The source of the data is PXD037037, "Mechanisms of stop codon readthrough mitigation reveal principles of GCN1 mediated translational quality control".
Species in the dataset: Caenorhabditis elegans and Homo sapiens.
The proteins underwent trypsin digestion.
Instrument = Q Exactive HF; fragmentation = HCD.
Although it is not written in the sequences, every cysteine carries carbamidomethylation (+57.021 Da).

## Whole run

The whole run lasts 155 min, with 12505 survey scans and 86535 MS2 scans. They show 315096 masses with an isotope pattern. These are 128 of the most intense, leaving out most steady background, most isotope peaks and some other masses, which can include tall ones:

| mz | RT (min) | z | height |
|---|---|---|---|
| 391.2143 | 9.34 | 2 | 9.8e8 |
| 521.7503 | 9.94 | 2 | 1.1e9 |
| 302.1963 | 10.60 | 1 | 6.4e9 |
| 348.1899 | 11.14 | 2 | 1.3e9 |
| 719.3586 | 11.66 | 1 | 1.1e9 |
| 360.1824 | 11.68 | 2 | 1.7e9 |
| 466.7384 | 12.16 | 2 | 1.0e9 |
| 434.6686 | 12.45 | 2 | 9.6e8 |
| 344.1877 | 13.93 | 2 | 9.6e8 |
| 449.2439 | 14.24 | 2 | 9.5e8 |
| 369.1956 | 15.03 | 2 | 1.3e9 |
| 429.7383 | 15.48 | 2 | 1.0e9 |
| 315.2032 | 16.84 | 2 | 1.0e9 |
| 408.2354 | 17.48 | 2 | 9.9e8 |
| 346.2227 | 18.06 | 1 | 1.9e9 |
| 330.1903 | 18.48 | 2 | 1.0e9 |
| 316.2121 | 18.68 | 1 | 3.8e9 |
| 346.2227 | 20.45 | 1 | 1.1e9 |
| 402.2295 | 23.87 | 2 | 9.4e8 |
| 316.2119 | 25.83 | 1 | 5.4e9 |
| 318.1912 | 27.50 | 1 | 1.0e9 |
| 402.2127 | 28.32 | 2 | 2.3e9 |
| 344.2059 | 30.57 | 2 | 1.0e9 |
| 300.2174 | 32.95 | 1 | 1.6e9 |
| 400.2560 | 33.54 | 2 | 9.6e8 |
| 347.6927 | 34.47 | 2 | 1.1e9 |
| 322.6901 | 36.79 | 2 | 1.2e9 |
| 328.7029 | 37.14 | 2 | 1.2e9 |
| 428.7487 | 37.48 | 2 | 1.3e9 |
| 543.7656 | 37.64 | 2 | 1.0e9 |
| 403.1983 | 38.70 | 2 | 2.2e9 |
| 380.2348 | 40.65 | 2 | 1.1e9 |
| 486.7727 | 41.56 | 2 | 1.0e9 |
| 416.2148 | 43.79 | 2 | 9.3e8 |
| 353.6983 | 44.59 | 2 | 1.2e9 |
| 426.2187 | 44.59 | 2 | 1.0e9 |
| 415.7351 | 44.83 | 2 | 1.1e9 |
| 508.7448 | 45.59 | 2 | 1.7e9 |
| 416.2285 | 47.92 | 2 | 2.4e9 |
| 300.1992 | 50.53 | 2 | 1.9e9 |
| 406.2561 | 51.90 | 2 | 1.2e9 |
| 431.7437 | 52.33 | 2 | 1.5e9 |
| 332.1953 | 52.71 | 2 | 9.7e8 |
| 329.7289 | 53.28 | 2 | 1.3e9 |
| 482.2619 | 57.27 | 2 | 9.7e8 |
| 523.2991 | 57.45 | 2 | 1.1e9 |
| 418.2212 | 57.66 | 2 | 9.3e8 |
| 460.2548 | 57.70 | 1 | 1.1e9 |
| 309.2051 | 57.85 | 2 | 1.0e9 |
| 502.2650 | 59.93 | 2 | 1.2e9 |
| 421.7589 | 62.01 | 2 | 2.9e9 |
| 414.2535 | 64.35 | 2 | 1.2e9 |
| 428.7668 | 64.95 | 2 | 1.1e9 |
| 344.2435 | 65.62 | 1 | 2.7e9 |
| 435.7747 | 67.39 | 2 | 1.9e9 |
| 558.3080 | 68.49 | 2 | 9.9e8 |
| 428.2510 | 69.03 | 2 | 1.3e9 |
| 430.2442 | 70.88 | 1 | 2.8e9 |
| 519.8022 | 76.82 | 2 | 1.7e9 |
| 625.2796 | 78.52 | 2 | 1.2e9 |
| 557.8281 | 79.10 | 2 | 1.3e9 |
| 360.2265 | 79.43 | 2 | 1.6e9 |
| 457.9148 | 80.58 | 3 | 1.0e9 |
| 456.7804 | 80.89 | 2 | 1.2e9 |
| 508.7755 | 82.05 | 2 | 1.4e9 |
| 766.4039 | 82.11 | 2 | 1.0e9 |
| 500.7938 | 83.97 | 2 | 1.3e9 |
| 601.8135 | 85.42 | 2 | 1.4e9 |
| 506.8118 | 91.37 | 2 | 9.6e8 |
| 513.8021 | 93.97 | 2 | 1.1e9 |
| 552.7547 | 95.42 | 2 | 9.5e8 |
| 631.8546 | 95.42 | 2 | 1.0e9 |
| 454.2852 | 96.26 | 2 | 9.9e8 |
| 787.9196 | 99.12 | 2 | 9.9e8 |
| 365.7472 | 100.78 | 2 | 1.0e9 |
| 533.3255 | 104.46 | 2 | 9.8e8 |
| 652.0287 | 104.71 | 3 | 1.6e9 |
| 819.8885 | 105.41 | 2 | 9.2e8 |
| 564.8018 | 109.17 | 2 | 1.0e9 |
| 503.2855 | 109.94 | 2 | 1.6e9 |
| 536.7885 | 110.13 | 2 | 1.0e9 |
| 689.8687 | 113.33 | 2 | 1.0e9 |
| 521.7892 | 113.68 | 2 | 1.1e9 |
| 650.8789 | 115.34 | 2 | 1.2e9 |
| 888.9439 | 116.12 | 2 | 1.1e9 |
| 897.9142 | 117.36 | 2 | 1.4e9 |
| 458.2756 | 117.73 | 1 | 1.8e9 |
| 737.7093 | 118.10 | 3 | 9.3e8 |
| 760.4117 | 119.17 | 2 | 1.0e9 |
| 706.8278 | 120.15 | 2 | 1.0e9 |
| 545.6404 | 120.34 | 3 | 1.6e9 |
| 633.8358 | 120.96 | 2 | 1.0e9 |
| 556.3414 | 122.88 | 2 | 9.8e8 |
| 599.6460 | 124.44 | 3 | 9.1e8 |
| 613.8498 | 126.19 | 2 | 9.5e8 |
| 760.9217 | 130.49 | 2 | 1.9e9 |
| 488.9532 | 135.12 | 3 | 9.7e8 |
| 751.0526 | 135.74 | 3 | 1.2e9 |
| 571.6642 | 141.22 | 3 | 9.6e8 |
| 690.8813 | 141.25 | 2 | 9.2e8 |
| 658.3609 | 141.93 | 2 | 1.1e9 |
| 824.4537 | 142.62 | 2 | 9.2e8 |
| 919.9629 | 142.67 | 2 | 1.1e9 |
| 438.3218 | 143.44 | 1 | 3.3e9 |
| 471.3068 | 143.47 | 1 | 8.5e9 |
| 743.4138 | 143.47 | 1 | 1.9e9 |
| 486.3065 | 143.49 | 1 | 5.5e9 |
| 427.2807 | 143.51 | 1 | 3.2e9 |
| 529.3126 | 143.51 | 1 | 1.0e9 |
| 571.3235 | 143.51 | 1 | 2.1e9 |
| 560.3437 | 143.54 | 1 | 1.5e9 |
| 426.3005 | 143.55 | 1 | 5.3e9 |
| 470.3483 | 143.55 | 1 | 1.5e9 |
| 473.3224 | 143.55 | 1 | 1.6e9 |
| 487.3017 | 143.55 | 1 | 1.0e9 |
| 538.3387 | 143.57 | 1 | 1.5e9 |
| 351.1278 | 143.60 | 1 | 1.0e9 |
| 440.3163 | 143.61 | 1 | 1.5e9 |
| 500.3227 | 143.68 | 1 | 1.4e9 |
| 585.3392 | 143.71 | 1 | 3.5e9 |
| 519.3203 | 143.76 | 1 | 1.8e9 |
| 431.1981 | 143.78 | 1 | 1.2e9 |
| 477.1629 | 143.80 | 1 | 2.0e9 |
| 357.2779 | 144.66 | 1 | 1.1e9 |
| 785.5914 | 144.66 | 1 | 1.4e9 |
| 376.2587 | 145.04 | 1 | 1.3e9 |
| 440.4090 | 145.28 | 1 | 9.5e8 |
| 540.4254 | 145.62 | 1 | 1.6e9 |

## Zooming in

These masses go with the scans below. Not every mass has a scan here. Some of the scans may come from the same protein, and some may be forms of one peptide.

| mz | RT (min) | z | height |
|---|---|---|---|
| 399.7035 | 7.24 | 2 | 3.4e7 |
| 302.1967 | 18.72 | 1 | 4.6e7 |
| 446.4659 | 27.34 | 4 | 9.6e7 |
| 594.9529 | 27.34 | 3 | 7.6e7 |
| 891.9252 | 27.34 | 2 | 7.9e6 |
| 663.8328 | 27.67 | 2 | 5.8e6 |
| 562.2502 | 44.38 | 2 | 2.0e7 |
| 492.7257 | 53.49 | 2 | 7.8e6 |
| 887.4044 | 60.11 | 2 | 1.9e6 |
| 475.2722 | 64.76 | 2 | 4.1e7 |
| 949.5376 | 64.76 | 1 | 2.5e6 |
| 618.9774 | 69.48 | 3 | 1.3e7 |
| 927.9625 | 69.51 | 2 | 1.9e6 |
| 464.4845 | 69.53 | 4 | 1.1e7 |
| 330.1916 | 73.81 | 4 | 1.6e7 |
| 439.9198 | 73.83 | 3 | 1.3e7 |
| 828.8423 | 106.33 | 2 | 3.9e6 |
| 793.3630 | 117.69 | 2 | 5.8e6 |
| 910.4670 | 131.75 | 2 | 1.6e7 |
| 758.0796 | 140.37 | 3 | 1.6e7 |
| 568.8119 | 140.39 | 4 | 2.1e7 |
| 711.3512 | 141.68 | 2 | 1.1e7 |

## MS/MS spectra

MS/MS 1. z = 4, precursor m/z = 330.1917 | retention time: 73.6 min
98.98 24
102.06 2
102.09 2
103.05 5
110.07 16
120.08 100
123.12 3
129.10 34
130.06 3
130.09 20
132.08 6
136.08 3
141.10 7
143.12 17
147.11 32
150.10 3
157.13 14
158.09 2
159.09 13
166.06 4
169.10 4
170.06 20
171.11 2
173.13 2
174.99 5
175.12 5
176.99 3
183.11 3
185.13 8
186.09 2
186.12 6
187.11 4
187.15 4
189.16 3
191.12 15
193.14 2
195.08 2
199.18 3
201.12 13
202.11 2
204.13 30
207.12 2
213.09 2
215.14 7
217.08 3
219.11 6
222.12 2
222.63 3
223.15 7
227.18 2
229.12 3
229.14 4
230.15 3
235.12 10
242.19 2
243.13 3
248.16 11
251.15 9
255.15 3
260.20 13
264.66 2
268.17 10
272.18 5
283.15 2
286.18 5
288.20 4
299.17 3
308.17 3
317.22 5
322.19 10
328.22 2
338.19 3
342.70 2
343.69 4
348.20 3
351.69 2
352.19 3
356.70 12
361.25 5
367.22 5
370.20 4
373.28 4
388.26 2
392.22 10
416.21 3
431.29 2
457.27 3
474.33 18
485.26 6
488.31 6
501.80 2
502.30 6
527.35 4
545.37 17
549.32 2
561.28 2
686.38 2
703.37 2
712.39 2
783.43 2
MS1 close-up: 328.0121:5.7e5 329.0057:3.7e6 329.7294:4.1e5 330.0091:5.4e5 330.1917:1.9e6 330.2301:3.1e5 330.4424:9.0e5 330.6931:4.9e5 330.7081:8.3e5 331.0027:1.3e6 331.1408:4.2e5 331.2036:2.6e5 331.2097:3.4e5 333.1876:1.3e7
Suggested sequence: FAPHLHINAIGK
Confidence: confident, 99%
Also possible: -
Labelled peaks: 110.07 = immonium H, 120.08 = immonium F, 129.10 = y1-18, 130.09 = y1-17, 147.11 = y1, 186.12 = y2-18, 187.11 = y2-17, 191.12 = a2, 204.13 = y2, 219.11 = b2, 299.17 = int. INA, 317.22 = y3, 348.20 = int. PHL, 352.19 = b6(2+), 367.22 = y10(3+), 388.26 = y4, 485.26 = y5-17, 501.80 = y9(2+), 502.30 = y5, 703.37 = b6, 712.39 = int. PHLHIN

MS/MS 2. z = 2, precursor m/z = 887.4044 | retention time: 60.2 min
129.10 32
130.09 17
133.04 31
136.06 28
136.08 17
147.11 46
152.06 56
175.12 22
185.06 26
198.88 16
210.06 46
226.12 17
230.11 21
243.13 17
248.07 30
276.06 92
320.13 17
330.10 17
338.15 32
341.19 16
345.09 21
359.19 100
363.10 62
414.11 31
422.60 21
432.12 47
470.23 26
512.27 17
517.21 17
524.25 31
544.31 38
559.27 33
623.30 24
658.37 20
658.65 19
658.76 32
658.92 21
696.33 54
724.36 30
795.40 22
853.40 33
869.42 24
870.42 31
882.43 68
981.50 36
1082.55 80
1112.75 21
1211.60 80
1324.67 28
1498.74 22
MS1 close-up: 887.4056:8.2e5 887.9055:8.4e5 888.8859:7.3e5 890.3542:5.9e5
Suggested sequence: CDSSLETVSVHAEPDK
Confidence: confident, 99%
Also possible: -
Labelled peaks: 129.10 = y1-18, 130.09 = y1-17, 133.04 = a1, 147.11 = y1, 243.13 = int. LE, 248.07 = a2, 276.06 = b2, 320.13 = int. HAE-18, 338.15 = int. HAE, 341.19 = y3-18, 345.09 = b3-18, 359.19 = y3, 363.10 = b3, 432.12 = b4-18, 470.23 = y4-18, 559.27 = y5, 696.33 = y6, 795.40 = y7, 882.43 = y8, 981.50 = y9, 1082.55 = y10, 1211.60 = y11, 1324.67 = y12, 1498.74 = y14

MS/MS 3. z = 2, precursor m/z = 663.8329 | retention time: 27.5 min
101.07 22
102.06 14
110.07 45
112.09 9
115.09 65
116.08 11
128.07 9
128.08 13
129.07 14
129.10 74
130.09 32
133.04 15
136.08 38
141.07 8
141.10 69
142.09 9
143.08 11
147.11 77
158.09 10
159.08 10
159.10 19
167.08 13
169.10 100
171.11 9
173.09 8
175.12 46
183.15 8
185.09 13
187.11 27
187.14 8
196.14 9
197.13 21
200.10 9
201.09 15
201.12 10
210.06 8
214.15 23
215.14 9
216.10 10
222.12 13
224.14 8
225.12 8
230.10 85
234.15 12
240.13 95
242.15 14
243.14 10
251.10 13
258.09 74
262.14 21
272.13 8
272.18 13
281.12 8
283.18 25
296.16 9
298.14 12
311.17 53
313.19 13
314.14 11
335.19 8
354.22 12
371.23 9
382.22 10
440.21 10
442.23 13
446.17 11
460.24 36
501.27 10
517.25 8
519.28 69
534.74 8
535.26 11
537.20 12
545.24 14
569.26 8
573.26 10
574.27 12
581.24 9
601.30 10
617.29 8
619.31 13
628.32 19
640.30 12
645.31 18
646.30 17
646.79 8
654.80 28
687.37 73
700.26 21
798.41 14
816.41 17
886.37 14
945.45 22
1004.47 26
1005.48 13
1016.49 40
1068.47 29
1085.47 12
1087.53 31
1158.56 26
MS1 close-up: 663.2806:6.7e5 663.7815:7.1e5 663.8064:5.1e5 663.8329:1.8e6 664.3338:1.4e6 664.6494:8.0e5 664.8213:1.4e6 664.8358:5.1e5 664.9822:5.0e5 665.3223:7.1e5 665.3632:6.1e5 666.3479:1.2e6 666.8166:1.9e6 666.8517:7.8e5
Suggested sequence: APAAAEEPAPSTSK
Confidence: confident, 99%
Also possible: -
Labelled peaks: 102.06 = immonium E, 129.10 = y1-18, 130.09 = y1-17, 141.10 = a2, 147.11 = y1, 169.10 = b2, 222.12 = b3-18, 234.15 = y2, 240.13 = b3, 283.18 = a4, 298.14 = int. EPA, 311.17 = b4, 335.19 = y3, 440.21 = int. PAAAE, 501.27 = y5-18, 519.28 = y5, 535.26 = y11-18(2+), 569.26 = int. PAAAEE, 619.31 = y13-18(2+), 628.32 = y13(2+), 640.30 = b7, 687.37 = y7, 798.41 = y8-18, 816.41 = y8, 945.45 = y9, 1016.49 = y10, 1087.53 = y11, 1158.56 = y12

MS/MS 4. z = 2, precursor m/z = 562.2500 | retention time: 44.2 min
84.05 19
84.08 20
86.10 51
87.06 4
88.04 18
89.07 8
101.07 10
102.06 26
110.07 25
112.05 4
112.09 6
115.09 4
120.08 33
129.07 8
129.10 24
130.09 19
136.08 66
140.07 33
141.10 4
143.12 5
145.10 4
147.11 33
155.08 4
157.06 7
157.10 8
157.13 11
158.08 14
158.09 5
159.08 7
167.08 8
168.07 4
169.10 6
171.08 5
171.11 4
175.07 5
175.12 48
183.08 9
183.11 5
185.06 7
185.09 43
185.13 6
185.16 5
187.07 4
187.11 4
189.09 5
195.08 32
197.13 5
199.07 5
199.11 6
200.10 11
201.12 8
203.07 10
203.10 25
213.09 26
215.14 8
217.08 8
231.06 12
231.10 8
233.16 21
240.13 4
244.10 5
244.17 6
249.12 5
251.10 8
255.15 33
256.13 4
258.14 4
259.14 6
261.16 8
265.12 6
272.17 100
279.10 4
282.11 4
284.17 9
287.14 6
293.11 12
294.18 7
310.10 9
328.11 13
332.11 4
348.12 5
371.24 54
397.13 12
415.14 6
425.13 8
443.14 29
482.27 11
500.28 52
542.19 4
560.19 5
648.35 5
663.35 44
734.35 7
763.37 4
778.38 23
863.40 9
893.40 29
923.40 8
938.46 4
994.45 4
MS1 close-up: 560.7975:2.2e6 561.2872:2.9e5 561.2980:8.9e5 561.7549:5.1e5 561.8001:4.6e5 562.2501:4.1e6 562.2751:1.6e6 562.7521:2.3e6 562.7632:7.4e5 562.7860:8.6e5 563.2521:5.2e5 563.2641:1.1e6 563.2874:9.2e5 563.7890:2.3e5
Suggested sequence: ETDDYEVPR
Confidence: confident, 99%
Also possible: -
Labelled peaks: 84.05 = immonium E-18, 88.04 = immonium D, 102.06 = a1, 112.09 = immonium R-17, 136.08 = immonium Y, 158.09 = y1-17, 175.12 = y1, 189.09 = int. TD-28, 197.13 = int. VP, 199.07 = int. TD-18, 203.07 = int. DD-28, 203.10 = a2, 213.09 = b2-18, 217.08 = int. TD, 231.06 = int. DD, 231.10 = b2, 251.10 = int. DY-28, 255.15 = y2-17, 265.12 = int. YE-28, 272.17 = y2, 279.10 = int. DY, 293.11 = int. YE, 328.11 = b3-18, 332.11 = int. TDD, 371.24 = y3, 443.14 = b4-18, 482.27 = y4-18, 500.28 = y4, 663.35 = y5, 778.38 = y6, 893.40 = y7, 994.45 = y8

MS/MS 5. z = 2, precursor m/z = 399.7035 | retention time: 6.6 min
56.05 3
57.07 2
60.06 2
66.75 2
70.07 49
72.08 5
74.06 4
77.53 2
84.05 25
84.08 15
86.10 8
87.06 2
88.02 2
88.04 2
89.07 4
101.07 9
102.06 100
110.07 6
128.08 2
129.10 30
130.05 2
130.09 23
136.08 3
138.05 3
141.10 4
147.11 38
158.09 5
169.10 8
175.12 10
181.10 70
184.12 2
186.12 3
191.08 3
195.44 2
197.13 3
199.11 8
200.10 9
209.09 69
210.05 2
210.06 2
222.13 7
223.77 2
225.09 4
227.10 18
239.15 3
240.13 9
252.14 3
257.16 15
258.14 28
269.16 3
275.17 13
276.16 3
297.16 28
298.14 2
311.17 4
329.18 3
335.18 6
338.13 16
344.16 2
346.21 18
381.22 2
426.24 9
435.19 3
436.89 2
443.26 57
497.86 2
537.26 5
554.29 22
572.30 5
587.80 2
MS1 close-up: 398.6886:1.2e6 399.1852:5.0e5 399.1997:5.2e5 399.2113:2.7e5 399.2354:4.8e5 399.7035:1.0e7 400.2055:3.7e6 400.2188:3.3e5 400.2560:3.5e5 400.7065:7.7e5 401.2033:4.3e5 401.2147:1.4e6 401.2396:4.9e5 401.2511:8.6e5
Suggested sequence: EPEPAQK
Confidence: confident, 98%
Also possible: -
Labelled peaks: 70.07 = immonium P, 84.05 = immonium E-18, 84.08 = immonium K-17, 101.07 = immonium Q, 102.06 = a1, 129.10 = y1-18, 130.09 = y1-17, 141.10 = int. PA-28, 147.11 = y1, 169.10 = int. PA, 199.11 = a2, 200.10 = int. AQ, 209.09 = b2-18, 222.13 = y4(2+), 227.10 = b2, 257.16 = y2-18, 258.14 = y2-17, 275.17 = y2, 297.16 = int. PAQ, 298.14 = int. EPA, 329.18 = y3-17, 335.18 = y6(2+), 338.13 = b3-18, 346.21 = y3, 426.24 = y4-17, 435.19 = b4-18, 443.26 = y4, 554.29 = y5-18, 572.30 = y5

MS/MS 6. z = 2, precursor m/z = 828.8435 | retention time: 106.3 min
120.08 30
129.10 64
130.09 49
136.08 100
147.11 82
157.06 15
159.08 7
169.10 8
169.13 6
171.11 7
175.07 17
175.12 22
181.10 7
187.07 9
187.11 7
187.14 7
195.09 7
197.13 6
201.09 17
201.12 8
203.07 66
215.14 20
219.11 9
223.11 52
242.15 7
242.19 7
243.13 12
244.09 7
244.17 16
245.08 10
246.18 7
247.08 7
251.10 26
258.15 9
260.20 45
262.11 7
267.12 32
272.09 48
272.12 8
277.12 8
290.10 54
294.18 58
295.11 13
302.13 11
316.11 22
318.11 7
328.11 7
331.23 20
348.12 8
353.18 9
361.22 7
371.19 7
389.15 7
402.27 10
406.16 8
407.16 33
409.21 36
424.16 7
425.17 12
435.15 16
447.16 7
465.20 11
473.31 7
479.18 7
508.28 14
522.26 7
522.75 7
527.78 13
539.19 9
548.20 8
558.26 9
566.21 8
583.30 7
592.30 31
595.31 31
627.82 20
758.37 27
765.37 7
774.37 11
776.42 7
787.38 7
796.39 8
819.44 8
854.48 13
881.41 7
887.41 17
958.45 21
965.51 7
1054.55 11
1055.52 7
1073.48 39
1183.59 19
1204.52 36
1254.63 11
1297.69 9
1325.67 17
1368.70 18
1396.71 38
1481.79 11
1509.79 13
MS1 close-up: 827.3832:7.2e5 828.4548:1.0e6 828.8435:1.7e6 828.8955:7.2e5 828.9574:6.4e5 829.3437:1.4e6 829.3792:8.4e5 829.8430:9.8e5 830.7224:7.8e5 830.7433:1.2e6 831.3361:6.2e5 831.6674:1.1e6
Suggested sequence: SDSYMDAEYSVDFK
Confidence: confident, 99%
Also possible: -
Labelled peaks: 120.08 = immonium F, 129.10 = y1-18, 130.09 = y1-17, 136.08 = immonium Y, 147.11 = y1, 159.08 = int. DA-28, 169.10 = int. SV-18, 175.07 = a2, 187.07 = int. DA, 187.11 = int. SV, 201.09 = int. AE, 203.07 = b2, 223.11 = int. SY-28, 247.08 = int. MD, 251.10 = int. SY, 262.11 = a3, 267.12 = int. YM-28, 272.09 = b3-18, 290.10 = b3, 294.18 = y2, 295.11 = int. YM, 302.13 = int. SVD, 316.11 = int. DAE, 318.11 = int. MDA, 409.21 = y3, 435.15 = b4-18, 447.16 = int. MDAE, 465.20 = int. YSVD, 479.18 = int. DAEY, 508.28 = y4, 595.31 = y5, 758.37 = y6, 887.41 = y7, 958.45 = y8, 1073.48 = y9, 1204.52 = y10
Further peaks fit a co-eluting peptide: EIQVRLDEAEAAALK (2+, m/z 828.46): 243.13 = b2, 260.20 = y2, 331.23 = y3, 371.19 = b3, 402.27 = y4, 473.31 = y5, 854.48 = b7, 1054.55 = b9, 1183.59 = b10, 1254.63 = b11, 1325.67 = b12, 1396.71 = b13, 1509.79 = b14

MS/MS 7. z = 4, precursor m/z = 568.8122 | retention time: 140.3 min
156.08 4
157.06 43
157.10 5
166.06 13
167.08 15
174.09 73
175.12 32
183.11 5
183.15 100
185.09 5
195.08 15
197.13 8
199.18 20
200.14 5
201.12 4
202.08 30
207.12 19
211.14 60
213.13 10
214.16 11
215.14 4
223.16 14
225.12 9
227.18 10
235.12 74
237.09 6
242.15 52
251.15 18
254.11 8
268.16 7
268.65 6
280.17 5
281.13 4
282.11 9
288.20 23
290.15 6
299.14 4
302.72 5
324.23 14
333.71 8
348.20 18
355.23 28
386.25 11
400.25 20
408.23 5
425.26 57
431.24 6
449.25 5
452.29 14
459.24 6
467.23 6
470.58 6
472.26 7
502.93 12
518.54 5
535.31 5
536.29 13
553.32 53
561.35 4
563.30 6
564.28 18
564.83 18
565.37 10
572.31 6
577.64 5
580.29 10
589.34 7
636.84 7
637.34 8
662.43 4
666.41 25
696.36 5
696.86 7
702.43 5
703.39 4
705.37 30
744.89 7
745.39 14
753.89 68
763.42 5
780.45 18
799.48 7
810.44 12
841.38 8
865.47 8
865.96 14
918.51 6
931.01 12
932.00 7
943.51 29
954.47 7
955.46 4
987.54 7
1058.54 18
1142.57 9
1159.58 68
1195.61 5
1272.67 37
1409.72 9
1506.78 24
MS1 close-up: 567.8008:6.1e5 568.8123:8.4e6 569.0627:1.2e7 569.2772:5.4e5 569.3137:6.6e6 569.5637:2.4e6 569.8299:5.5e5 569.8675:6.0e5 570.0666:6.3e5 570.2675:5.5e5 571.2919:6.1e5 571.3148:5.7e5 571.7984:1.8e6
Suggested sequence: NSPLLQLPHITDYNLQHLR
Confidence: confident, 99%
Also possible: -
Labelled peaks: 157.10 = int. SP-28, 167.08 = int. SP-18, 174.09 = a2, 175.12 = y1, 183.15 = int. PL-28, 185.09 = int. SP, 197.13 = int. IT-18, 199.18 = int. LL-28, 202.08 = b2, 207.12 = int. PH-28, 211.14 = int. PL, 213.13 = y3(2+), 214.16 = int. LQ-28, 215.14 = int. IT, 223.16 = int. HI-28, 227.18 = int. LL, 235.12 = int. PH, 242.15 = int. LQ, 251.15 = int. HI, 268.65 = y4-17(2+), 281.13 = b3-18, 282.11 = b3-17, 288.20 = y2, 299.14 = b3, 324.23 = int. PLL, 333.71 = y5(2+), 348.20 = int. LPH, 355.23 = int. LLQ, 408.23 = y3-17, 425.26 = y3, 449.25 = int. PHIT, 452.29 = int. PLLQ, 467.23 = int. HITD, 470.58 = y11(3+), 472.26 = y7(2+), 502.93 = y12(3+), 518.54 = y17(4+), 535.31 = y4-18, 536.29 = y4-17, 553.32 = y4, 564.28 = int. PHITD, 580.29 = y9(2+), 636.84 = y10(2+), 637.34 = y10(2+) M+1, 662.43 = int. PLLQLP, 666.41 = y5, 696.36 = y11-18(2+), 696.86 = y11-17(2+), 705.37 = y11(2+), 744.89 = y12-18(2+), 745.39 = y12-17(2+), 753.89 = y12(2+), 763.42 = y6-17, 780.45 = y6, 810.44 = y13(2+), 865.47 = y14-18(2+), 865.96 = y14-17(2+), 931.01 = y15(2+), 943.51 = y7, 987.54 = y16(2+), 1058.54 = y8, 1142.57 = y9-17, 1159.58 = y9, 1272.67 = y10, 1409.72 = y11, 1506.78 = y12

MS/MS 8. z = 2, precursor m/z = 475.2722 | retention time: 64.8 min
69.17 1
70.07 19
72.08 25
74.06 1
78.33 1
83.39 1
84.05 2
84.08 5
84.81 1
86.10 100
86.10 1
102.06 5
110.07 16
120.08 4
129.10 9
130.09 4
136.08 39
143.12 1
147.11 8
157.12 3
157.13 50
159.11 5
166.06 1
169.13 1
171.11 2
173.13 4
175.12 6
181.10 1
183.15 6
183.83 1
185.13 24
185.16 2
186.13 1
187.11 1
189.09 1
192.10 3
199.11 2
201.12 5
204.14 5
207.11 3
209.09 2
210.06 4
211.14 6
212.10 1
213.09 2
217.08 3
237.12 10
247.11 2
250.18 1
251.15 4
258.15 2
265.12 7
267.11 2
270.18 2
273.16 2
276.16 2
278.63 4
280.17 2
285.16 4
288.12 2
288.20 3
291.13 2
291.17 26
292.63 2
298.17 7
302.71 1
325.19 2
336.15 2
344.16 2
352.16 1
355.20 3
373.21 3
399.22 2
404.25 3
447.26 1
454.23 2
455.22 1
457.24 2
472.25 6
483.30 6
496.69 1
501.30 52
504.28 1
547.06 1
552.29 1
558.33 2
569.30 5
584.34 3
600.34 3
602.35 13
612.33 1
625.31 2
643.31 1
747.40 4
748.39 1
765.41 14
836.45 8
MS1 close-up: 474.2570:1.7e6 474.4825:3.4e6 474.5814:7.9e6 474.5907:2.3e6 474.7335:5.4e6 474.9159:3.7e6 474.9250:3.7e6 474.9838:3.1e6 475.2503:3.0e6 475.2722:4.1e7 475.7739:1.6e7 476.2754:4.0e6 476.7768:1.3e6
Suggested sequence: LAYTPLSGK
Confidence: confident, 99%
Also possible: -
Labelled peaks: 70.07 = immonium P, 74.06 = immonium T, 84.08 = immonium K-17, 86.10 = immonium L/I, 129.10 = y1-18, 130.09 = y1-17, 136.08 = immonium Y, 147.11 = y1, 157.13 = a2, 171.11 = int. TP-28, 173.13 = int. LS-28, 181.10 = int. TP-18, 183.15 = int. PL-28, 185.13 = b2, 186.13 = y2-18, 187.11 = y2-17, 199.11 = int. TP, 201.12 = int. LS, 204.14 = y2, 211.14 = int. PL, 237.12 = int. YT-28, 247.11 = int. YT-18, 251.15 = y5(2+), 258.15 = int. LSG, 265.12 = int. YT, 273.16 = y3-18, 280.17 = int. PLS-18, 291.17 = y3, 298.17 = int. PLS, 336.15 = int. AYT, 355.20 = int. PLSG, 399.22 = int. TPLS, 404.25 = y4, 483.30 = y5-18, 501.30 = y5, 584.34 = y6-18, 602.35 = y6, 747.40 = y7-18, 748.39 = y7-17, 765.41 = y7, 836.45 = y8

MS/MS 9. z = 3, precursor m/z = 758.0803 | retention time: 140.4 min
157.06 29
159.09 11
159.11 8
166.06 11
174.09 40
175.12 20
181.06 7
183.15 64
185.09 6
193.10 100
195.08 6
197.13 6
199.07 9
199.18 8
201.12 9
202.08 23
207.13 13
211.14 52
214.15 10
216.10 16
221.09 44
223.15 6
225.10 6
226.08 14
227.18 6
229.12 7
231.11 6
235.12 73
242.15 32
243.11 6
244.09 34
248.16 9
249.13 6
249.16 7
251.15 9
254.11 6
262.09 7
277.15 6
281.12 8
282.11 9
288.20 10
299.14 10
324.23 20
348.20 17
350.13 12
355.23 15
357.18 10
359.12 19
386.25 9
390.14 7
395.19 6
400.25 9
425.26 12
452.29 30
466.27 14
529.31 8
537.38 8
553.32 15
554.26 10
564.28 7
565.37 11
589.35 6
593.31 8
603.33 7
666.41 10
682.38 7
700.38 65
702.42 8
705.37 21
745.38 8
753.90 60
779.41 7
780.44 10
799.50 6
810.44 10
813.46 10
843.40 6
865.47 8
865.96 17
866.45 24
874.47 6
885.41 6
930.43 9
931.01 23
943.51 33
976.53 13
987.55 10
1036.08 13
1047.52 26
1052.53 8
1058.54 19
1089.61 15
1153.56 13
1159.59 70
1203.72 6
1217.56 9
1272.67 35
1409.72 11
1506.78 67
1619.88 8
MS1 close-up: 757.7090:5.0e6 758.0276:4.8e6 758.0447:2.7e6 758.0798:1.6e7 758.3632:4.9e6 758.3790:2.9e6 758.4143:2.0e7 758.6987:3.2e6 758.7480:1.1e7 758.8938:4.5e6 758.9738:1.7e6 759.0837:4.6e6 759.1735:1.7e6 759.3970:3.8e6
The same neutral mass as scan 7, at another charge and at about the same time. The peaks in common include scan 7's y10, y11, y11(2+), y12, y12(2+), y13(2+), y15(2+) and y16(2+).
Suggested sequence: NSPLLQLPHITDYNLQHLR
Confidence: confident, 99%
Also possible: -
Labelled peaks: 174.09 = a2, 175.12 = y1, 202.08 = b2, 281.12 = b3-18, 282.11 = b3-17, 288.20 = y2, 299.14 = b3, 324.23 = int. PLL, 348.20 = int. LPH, 355.23 = int. LLQ, 395.19 = b4-17, 425.26 = y3, 452.29 = int. PLLQ, 553.32 = y4, 564.28 = int. PHITD, 565.37 = int. PLLQL, 666.41 = y5, 705.37 = y11(2+), 745.38 = y12-17(2+), 753.90 = y12(2+), 780.44 = y6, 810.44 = y13(2+), 865.96 = y14-17(2+), 874.47 = y14(2+), 931.01 = y15(2+), 943.51 = y7, 987.55 = y16(2+), 1036.08 = y17(2+), 1058.54 = y8, 1159.59 = y9, 1272.67 = y10, 1409.72 = y11, 1506.78 = y12, 1619.88 = y13
Further peaks fit a co-eluting peptide: NEDILFSHVTWSSYGTM(+15.99)LR (3+, m/z 758.03): 244.09 = b2, 359.12 = b3, 593.31 = y5, 843.40 = y7, 930.43 = y8, 1217.56 = y10

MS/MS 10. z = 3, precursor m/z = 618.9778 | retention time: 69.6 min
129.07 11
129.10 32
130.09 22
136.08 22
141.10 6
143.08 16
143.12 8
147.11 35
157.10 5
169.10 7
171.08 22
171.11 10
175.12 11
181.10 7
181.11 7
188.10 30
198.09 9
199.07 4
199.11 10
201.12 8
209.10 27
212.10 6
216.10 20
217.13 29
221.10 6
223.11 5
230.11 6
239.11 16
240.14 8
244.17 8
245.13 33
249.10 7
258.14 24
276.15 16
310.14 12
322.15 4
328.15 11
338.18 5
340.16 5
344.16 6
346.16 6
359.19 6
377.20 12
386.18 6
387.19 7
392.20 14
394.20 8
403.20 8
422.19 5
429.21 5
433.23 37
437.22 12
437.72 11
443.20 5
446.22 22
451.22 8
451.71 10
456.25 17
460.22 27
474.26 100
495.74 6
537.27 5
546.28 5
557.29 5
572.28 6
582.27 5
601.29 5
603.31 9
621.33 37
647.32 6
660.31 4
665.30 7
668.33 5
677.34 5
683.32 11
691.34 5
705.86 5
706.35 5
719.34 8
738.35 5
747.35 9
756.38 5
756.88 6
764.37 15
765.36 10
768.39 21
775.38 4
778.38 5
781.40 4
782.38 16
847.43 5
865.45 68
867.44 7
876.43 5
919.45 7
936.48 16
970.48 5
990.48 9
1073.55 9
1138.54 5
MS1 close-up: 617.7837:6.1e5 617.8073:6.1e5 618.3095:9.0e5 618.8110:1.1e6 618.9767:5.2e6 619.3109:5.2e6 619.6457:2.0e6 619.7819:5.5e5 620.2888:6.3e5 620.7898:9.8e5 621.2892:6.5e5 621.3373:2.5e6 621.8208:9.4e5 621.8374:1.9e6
Suggested sequence: NTQTHTVHAPFFPTEK
Confidence: confident, 99%
Also possible: -
Labelled peaks: 129.10 = y1-18, 130.09 = y1-17, 141.10 = int. AP-28, 147.11 = y1, 169.10 = int. AP, 171.11 = int. PT-28, 181.10 = int. PT-18, 181.11 = int. HA-28, 188.10 = a2, 198.09 = b2-18, 199.07 = b2-17, 199.11 = int. PT, 201.12 = int. TV, 209.10 = int. HA, 212.10 = int. TQ-18, 216.10 = b2, 217.13 = int. PF-28, 221.10 = int. TH-18, 230.11 = int. TQ, 239.11 = int. TH, 245.13 = int. PF, 258.14 = y2-18, 276.15 = y2, 310.14 = int. PTE-18, 322.15 = int. THT-18, 328.15 = int. PTE, 338.18 = int. HTV, 340.16 = int. THT, 344.16 = b3, 359.19 = y3-18, 377.20 = y3, 392.20 = int. PFF, 433.23 = y7(2+), 451.22 = b8-18(2+), 451.71 = b8-17(2+), 456.25 = y4-18, 460.22 = b8(2+), 474.26 = y4, 495.74 = b9(2+), 537.27 = y9(2+), 582.27 = b5, 603.31 = y5-18, 621.33 = y5, 665.30 = b6-18, 683.32 = b6, 691.34 = b12(2+), 705.86 = y12(2+), 719.34 = int. PFFPTE, 756.38 = y13(2+), 756.88 = y13(2+) M+1, 764.37 = b7-18, 765.36 = b7-17, 768.39 = y6, 782.38 = b7, 847.43 = y7-18, 865.45 = y7, 919.45 = b8, 936.48 = y8, 990.48 = b9, 1073.55 = y9

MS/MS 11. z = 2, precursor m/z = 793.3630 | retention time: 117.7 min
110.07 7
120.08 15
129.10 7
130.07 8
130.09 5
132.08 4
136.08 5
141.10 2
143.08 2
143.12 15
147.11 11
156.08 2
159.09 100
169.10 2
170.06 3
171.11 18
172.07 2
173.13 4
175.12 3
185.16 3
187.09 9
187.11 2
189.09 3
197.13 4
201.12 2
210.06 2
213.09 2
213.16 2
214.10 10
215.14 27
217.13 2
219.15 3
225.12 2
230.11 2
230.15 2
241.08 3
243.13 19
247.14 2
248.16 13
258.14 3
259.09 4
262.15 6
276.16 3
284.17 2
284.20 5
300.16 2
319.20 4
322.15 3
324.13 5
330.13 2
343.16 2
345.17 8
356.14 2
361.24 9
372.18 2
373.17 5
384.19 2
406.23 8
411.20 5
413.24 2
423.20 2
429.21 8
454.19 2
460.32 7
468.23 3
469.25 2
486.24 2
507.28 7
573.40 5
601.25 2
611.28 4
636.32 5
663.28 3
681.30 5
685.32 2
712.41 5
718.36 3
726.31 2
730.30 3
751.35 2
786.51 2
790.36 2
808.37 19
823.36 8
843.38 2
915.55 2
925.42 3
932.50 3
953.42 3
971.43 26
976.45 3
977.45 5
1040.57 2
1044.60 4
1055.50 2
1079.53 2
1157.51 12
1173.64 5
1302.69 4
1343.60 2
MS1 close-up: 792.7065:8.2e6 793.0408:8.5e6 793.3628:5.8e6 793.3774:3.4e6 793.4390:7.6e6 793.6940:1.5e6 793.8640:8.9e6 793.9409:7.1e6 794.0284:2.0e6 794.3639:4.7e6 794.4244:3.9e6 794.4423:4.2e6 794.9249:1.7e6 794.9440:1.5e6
Suggested sequence: ELWWYGDETSATK
Confidence: confident, 99%
Also possible: -
Labelled peaks: 129.10 = y1-18, 130.09 = y1-17, 136.08 = immonium Y, 147.11 = y1, 159.09 = immonium W, 189.09 = int. TS, 215.14 = a2, 225.12 = b2-18, 230.15 = y2-18, 243.13 = b2, 248.16 = y2, 319.20 = y3, 406.23 = y4, 411.20 = b3-18, 429.21 = b3, 507.28 = y5, 636.32 = y6, 751.35 = y7, 790.36 = y8-18, 808.37 = y8, 953.42 = y9-18, 971.43 = y9, 1157.51 = y10, 1343.60 = y11

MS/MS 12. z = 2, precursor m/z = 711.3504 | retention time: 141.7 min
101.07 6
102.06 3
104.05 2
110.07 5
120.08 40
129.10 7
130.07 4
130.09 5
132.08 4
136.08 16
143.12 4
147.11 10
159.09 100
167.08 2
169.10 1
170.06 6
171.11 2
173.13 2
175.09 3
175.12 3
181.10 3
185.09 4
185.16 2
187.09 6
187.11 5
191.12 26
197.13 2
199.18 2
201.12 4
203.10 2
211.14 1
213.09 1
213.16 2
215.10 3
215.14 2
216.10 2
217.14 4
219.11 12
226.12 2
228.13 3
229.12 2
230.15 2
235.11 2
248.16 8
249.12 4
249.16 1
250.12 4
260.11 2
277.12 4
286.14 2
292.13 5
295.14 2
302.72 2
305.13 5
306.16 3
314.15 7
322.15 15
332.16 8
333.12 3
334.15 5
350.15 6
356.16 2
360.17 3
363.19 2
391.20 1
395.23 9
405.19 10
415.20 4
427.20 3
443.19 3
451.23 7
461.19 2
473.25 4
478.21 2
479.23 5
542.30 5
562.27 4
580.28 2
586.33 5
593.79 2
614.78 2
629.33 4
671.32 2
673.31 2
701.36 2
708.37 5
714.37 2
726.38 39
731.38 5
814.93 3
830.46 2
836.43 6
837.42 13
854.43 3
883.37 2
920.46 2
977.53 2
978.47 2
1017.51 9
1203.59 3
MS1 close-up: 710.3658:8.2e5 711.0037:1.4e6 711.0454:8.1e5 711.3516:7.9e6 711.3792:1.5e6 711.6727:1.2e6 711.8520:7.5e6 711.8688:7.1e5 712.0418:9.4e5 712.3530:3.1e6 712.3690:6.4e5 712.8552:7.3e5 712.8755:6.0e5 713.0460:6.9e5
Suggested sequence: AFWYQPSFFTK
Confidence: confident, 99%
Also possible: -
Labelled peaks: 101.07 = immonium Q, 120.08 = immonium F, 129.10 = y1-18, 130.09 = y1-17, 136.08 = immonium Y, 147.11 = y1, 159.09 = immonium W, 167.08 = int. PS-18, 185.09 = int. PS, 191.12 = a2, 219.11 = b2, 226.12 = int. QP, 230.15 = y2-18, 235.11 = int. SF, 248.16 = y2, 249.12 = int. FT, 292.13 = int. YQ, 295.14 = int. FF, 306.16 = y5-18(2+), 314.15 = int. PSF-18, 322.15 = int. WY-28, 332.16 = int. PSF, 334.15 = int. FW, 350.15 = int. WY, 395.23 = y3, 405.19 = b3, 478.21 = int. WYQ, 479.23 = int. PSFF, 542.30 = y4, 580.28 = int. PSFFT, 593.79 = y9-17(2+), 629.33 = y5, 708.37 = y6-18, 726.38 = y6, 836.43 = y7-18, 837.42 = y7-17, 1017.51 = y8, 1203.59 = y9

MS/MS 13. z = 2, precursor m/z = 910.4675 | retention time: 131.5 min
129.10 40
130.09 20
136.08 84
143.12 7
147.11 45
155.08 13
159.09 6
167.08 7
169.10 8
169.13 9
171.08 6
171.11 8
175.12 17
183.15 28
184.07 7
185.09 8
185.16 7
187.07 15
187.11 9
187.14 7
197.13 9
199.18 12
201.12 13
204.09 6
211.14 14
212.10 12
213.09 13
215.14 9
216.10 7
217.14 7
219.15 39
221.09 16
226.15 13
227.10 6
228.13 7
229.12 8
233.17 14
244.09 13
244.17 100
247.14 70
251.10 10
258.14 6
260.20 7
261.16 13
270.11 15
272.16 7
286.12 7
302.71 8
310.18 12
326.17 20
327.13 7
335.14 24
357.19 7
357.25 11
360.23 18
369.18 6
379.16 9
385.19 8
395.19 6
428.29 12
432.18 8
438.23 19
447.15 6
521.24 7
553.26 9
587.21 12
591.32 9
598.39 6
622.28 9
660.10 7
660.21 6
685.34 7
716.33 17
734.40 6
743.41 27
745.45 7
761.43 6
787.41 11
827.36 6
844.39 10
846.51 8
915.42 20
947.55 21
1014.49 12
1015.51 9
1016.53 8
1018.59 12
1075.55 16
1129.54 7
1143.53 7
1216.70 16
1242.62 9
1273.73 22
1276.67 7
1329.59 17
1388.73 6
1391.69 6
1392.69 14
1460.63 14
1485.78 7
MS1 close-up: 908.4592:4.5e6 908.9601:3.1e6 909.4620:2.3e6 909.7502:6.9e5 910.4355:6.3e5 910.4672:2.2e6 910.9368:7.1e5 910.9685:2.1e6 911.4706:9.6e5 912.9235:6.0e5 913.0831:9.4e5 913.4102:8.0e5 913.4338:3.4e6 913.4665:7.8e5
Suggested sequence: YGNPDGPTATTFGIALPK
Confidence: confident, 99%
Also possible: -
Labelled peaks: 129.10 = y1-18, 130.09 = y1-17, 136.08 = immonium Y, 147.11 = y1, 221.09 = b2, 226.15 = y2-18, 244.17 = y2, 270.11 = int. PDG, 327.13 = int. NPD, 335.14 = b3, 357.25 = y3, 428.29 = y4, 432.18 = b4, 587.21 = b6-17, 598.39 = y6, 734.40 = y15-18(2+), 743.41 = y15(2+), 745.45 = y7, 846.51 = y8, 947.55 = y9, 1018.59 = y10, 1216.70 = y12, 1273.73 = y13, 1388.73 = y14, 1485.78 = y15
Further peaks fit a co-eluting peptide: VFLMGEEVAQYDGAYK (2+, m/z 910.44): 247.14 = b2, 310.18 = y2, 360.23 = b3, 438.23 = y4, 553.26 = y5, 716.33 = y6, 844.39 = y7, 915.42 = y8, 1014.49 = y9, 1143.53 = y10, 1329.59 = y12

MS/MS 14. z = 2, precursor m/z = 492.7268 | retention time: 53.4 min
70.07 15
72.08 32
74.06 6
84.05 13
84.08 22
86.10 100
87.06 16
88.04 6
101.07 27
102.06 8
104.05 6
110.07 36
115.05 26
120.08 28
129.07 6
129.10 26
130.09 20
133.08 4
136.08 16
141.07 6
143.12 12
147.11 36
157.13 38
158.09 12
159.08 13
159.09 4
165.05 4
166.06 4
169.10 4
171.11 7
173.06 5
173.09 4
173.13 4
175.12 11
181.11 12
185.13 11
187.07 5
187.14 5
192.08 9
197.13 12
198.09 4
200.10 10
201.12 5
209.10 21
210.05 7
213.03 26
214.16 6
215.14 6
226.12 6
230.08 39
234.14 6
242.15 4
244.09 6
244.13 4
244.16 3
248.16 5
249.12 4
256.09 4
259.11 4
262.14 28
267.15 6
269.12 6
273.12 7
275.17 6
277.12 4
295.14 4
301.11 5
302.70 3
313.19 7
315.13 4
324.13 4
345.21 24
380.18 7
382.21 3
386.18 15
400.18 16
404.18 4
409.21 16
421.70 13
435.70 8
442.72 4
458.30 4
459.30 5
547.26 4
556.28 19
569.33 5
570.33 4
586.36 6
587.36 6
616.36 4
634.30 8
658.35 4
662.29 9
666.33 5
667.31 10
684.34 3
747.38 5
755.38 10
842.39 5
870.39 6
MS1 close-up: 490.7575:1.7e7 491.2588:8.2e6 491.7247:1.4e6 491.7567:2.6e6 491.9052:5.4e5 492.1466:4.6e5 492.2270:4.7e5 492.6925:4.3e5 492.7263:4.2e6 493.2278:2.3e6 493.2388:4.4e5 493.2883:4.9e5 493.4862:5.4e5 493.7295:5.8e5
Suggested sequence: GGDAQFFDK
Confidence: confident, 99%
Also possible: -
Labelled peaks: 84.05 = immonium Q-17, 84.08 = immonium K-17, 87.06 = a2, 88.04 = immonium D, 101.07 = immonium Q, 115.05 = b2, 120.08 = immonium F, 129.10 = y1-18, 130.09 = y1-17, 147.11 = y1, 230.08 = b3, 244.09 = int. GDA, 244.13 = y2-18, 262.14 = y2, 273.12 = a4, 301.11 = b4, 315.13 = int. DAQ, 409.21 = y3, 556.28 = y4, 666.33 = y5-18, 667.31 = y5-17, 684.34 = y5, 755.38 = y6

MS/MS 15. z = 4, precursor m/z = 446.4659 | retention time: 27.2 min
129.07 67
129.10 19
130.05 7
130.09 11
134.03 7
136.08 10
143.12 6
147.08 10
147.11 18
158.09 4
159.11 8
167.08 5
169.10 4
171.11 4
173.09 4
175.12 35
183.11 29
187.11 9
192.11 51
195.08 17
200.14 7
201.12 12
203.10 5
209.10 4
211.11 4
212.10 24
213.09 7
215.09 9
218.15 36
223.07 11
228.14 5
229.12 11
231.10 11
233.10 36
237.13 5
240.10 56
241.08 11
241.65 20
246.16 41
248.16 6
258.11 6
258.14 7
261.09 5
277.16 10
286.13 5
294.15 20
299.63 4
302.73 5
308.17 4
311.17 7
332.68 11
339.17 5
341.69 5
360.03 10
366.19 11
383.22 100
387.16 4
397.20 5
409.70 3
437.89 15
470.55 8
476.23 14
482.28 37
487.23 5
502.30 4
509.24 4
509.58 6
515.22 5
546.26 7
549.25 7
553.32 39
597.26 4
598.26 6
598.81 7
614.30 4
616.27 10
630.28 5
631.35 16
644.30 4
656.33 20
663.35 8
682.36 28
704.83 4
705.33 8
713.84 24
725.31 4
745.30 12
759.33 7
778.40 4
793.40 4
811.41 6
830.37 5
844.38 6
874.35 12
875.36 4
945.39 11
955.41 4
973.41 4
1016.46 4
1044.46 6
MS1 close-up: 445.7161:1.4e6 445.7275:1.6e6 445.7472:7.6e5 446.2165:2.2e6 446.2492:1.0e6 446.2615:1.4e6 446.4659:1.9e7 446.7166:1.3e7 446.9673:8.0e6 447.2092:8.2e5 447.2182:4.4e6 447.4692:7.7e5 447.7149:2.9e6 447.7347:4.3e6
Suggested sequence: EQVDDRQTEEAVHAR
Confidence: confident, 99%
Also possible: -
Labelled peaks: 143.12 = int. AV-28, 158.09 = y1-17, 171.11 = int. AV, 175.12 = y1, 192.11 = y3(2+), 200.14 = int. QV-28, 203.10 = int. TE-28, 209.10 = int. HA, 213.09 = int. TE-18, 228.14 = int. QV, 231.10 = int. TE, 237.13 = int. VH, 240.10 = b2-18, 241.08 = b2-17, 241.65 = y4(2+), 246.16 = y2, 258.11 = b2, 277.16 = y5(2+), 308.17 = int. AVH, 332.68 = y6-18(2+), 339.17 = b3-18, 341.69 = y6(2+), 366.19 = y3-17, 383.22 = y3, 387.16 = int. DDR, 397.20 = y7-18(2+), 437.89 = y11(3+), 476.23 = y12(3+), 482.28 = y4, 515.22 = int. DDRQ, 553.32 = y5, 598.81 = y10(2+), 656.33 = y11(2+), 682.36 = y6, 704.83 = y12-18(2+), 705.33 = y12-17(2+), 713.84 = y12(2+), 793.40 = y7-18, 811.41 = y7, 955.41 = b8-17

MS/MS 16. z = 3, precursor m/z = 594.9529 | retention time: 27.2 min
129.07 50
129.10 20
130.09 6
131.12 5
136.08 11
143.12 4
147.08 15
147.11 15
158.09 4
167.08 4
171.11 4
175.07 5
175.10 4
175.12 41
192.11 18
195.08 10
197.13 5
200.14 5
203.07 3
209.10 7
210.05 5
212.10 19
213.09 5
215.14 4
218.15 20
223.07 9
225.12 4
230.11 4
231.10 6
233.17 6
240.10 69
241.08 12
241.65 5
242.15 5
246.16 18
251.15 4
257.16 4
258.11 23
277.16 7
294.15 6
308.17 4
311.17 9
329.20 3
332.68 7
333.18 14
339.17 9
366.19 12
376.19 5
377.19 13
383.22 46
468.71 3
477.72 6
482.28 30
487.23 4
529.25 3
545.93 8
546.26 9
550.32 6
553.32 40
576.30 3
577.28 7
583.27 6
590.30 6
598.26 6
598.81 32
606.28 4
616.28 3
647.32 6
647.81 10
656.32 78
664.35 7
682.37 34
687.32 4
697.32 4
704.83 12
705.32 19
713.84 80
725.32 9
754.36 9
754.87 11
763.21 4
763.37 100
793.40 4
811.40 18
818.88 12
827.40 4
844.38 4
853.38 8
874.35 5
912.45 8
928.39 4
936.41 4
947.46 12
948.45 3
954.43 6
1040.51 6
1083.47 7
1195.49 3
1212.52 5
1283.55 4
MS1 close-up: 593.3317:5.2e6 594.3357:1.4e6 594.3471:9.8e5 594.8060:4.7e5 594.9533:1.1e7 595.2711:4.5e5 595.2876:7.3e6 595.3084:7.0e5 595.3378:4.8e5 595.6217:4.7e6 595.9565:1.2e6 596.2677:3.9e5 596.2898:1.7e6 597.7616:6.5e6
Same neutral mass as scan 15, at another charge and at about the same time. Recurring here: scan 15's y4(2+), y5, y5(2+), y6, y7, y10(2+), y11(2+) and y12(2+).
Suggested sequence: EQVDDRQTEEAVHAR
Confidence: confident, 99%
Also possible: -
Labelled peaks: 143.12 = int. AV-28, 158.09 = y1-17, 171.11 = int. AV, 175.12 = y1, 192.11 = y3(2+), 209.10 = int. HA, 213.09 = int. TE-18, 230.11 = a2, 231.10 = int. TE, 240.10 = b2-18, 241.08 = b2-17, 241.65 = y4(2+), 246.16 = y2, 258.11 = b2, 277.16 = y5(2+), 308.17 = int. AVH, 332.68 = y6-18(2+), 339.17 = b3-18, 366.19 = y3-17, 383.22 = y3, 477.72 = b8-18(2+), 482.28 = y4, 553.32 = y5, 590.30 = y10-17(2+), 598.81 = y10(2+), 647.32 = y11-18(2+), 647.81 = y11-17(2+), 656.32 = y11(2+), 664.35 = y6-18, 682.37 = y6, 704.83 = y12-18(2+), 705.32 = y12-17(2+), 713.84 = y12(2+), 725.32 = b6-18, 754.36 = y13-18(2+), 754.87 = y13-17(2+), 763.37 = y13(2+), 793.40 = y7-18, 811.40 = y7, 818.88 = y14-17(2+), 827.40 = y14(2+), 853.38 = b7-18, 912.45 = y8, 954.43 = b8-18, 1040.51 = y9, 1083.47 = b9-18, 1212.52 = b10-18, 1283.55 = b11-18

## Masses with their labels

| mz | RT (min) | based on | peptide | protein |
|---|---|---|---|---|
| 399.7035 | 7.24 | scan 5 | EPEPAQK | wah-1 |
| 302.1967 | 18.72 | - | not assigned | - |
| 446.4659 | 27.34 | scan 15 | EQVDDRQTEEAVHAR | wah-1 |
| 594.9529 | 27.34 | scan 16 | EQVDDRQTEEAVHAR | wah-1 |
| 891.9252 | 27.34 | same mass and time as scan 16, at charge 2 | EQVDDRQTEEAVHAR | wah-1 |
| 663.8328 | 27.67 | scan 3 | APAAAEEPAPSTSK | wah-1 |
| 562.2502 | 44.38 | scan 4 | ETDDYEVPR | dnj-29 |
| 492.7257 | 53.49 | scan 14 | GGDAQFFDK | dnj-29 |
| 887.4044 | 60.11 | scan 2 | CDSSLETVSVHAEPDK | wah-1 |
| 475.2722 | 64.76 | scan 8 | LAYTPLSGK | wah-1 |
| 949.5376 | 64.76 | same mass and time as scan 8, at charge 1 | LAYTPLSGK | wah-1 |
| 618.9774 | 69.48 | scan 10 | NTQTHTVHAPFFPTEK | dnj-29 |
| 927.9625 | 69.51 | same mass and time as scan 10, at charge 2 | NTQTHTVHAPFFPTEK | dnj-29 |
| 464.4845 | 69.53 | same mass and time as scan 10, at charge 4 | NTQTHTVHAPFFPTEK | dnj-29 |
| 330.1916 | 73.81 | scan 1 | FAPHLHINAIGK | wah-1 |
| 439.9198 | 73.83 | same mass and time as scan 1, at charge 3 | FAPHLHINAIGK | wah-1 |
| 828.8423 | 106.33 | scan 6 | SDSYMDAEYSVDFK | dnj-29 |
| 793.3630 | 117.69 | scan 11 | ELWWYGDETSATK | wah-1 |
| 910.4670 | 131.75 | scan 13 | YGNPDGPTATTFGIALPK | dnj-29 |
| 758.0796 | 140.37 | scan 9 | NSPLLQLPHITDYNLQHLR | dnj-29 |
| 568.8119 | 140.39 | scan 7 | NSPLLQLPHITDYNLQHLR | dnj-29 |
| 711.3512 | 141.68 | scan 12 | AFWYQPSFFTK | wah-1 |

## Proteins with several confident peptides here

- Scans 1, 2, 3, 5, 8, 11, 12, 15 and 16: 8 peptides of Pyr_redox_2 domain-containing protein (wah-1, Q9U229). These scans cover residues 149-155, 176-190, 192-205, 286-307 and 591-629 of its 700 residues.
- Scans 4, 6, 7, 9, 10, 13 and 14: 6 peptides of J domain-containing protein (dnj-29, Q9U1V9). These scans cover residues 139-147, 167-184, 271-279, 381-399, 626-641 and 698-711 of its 752 residues.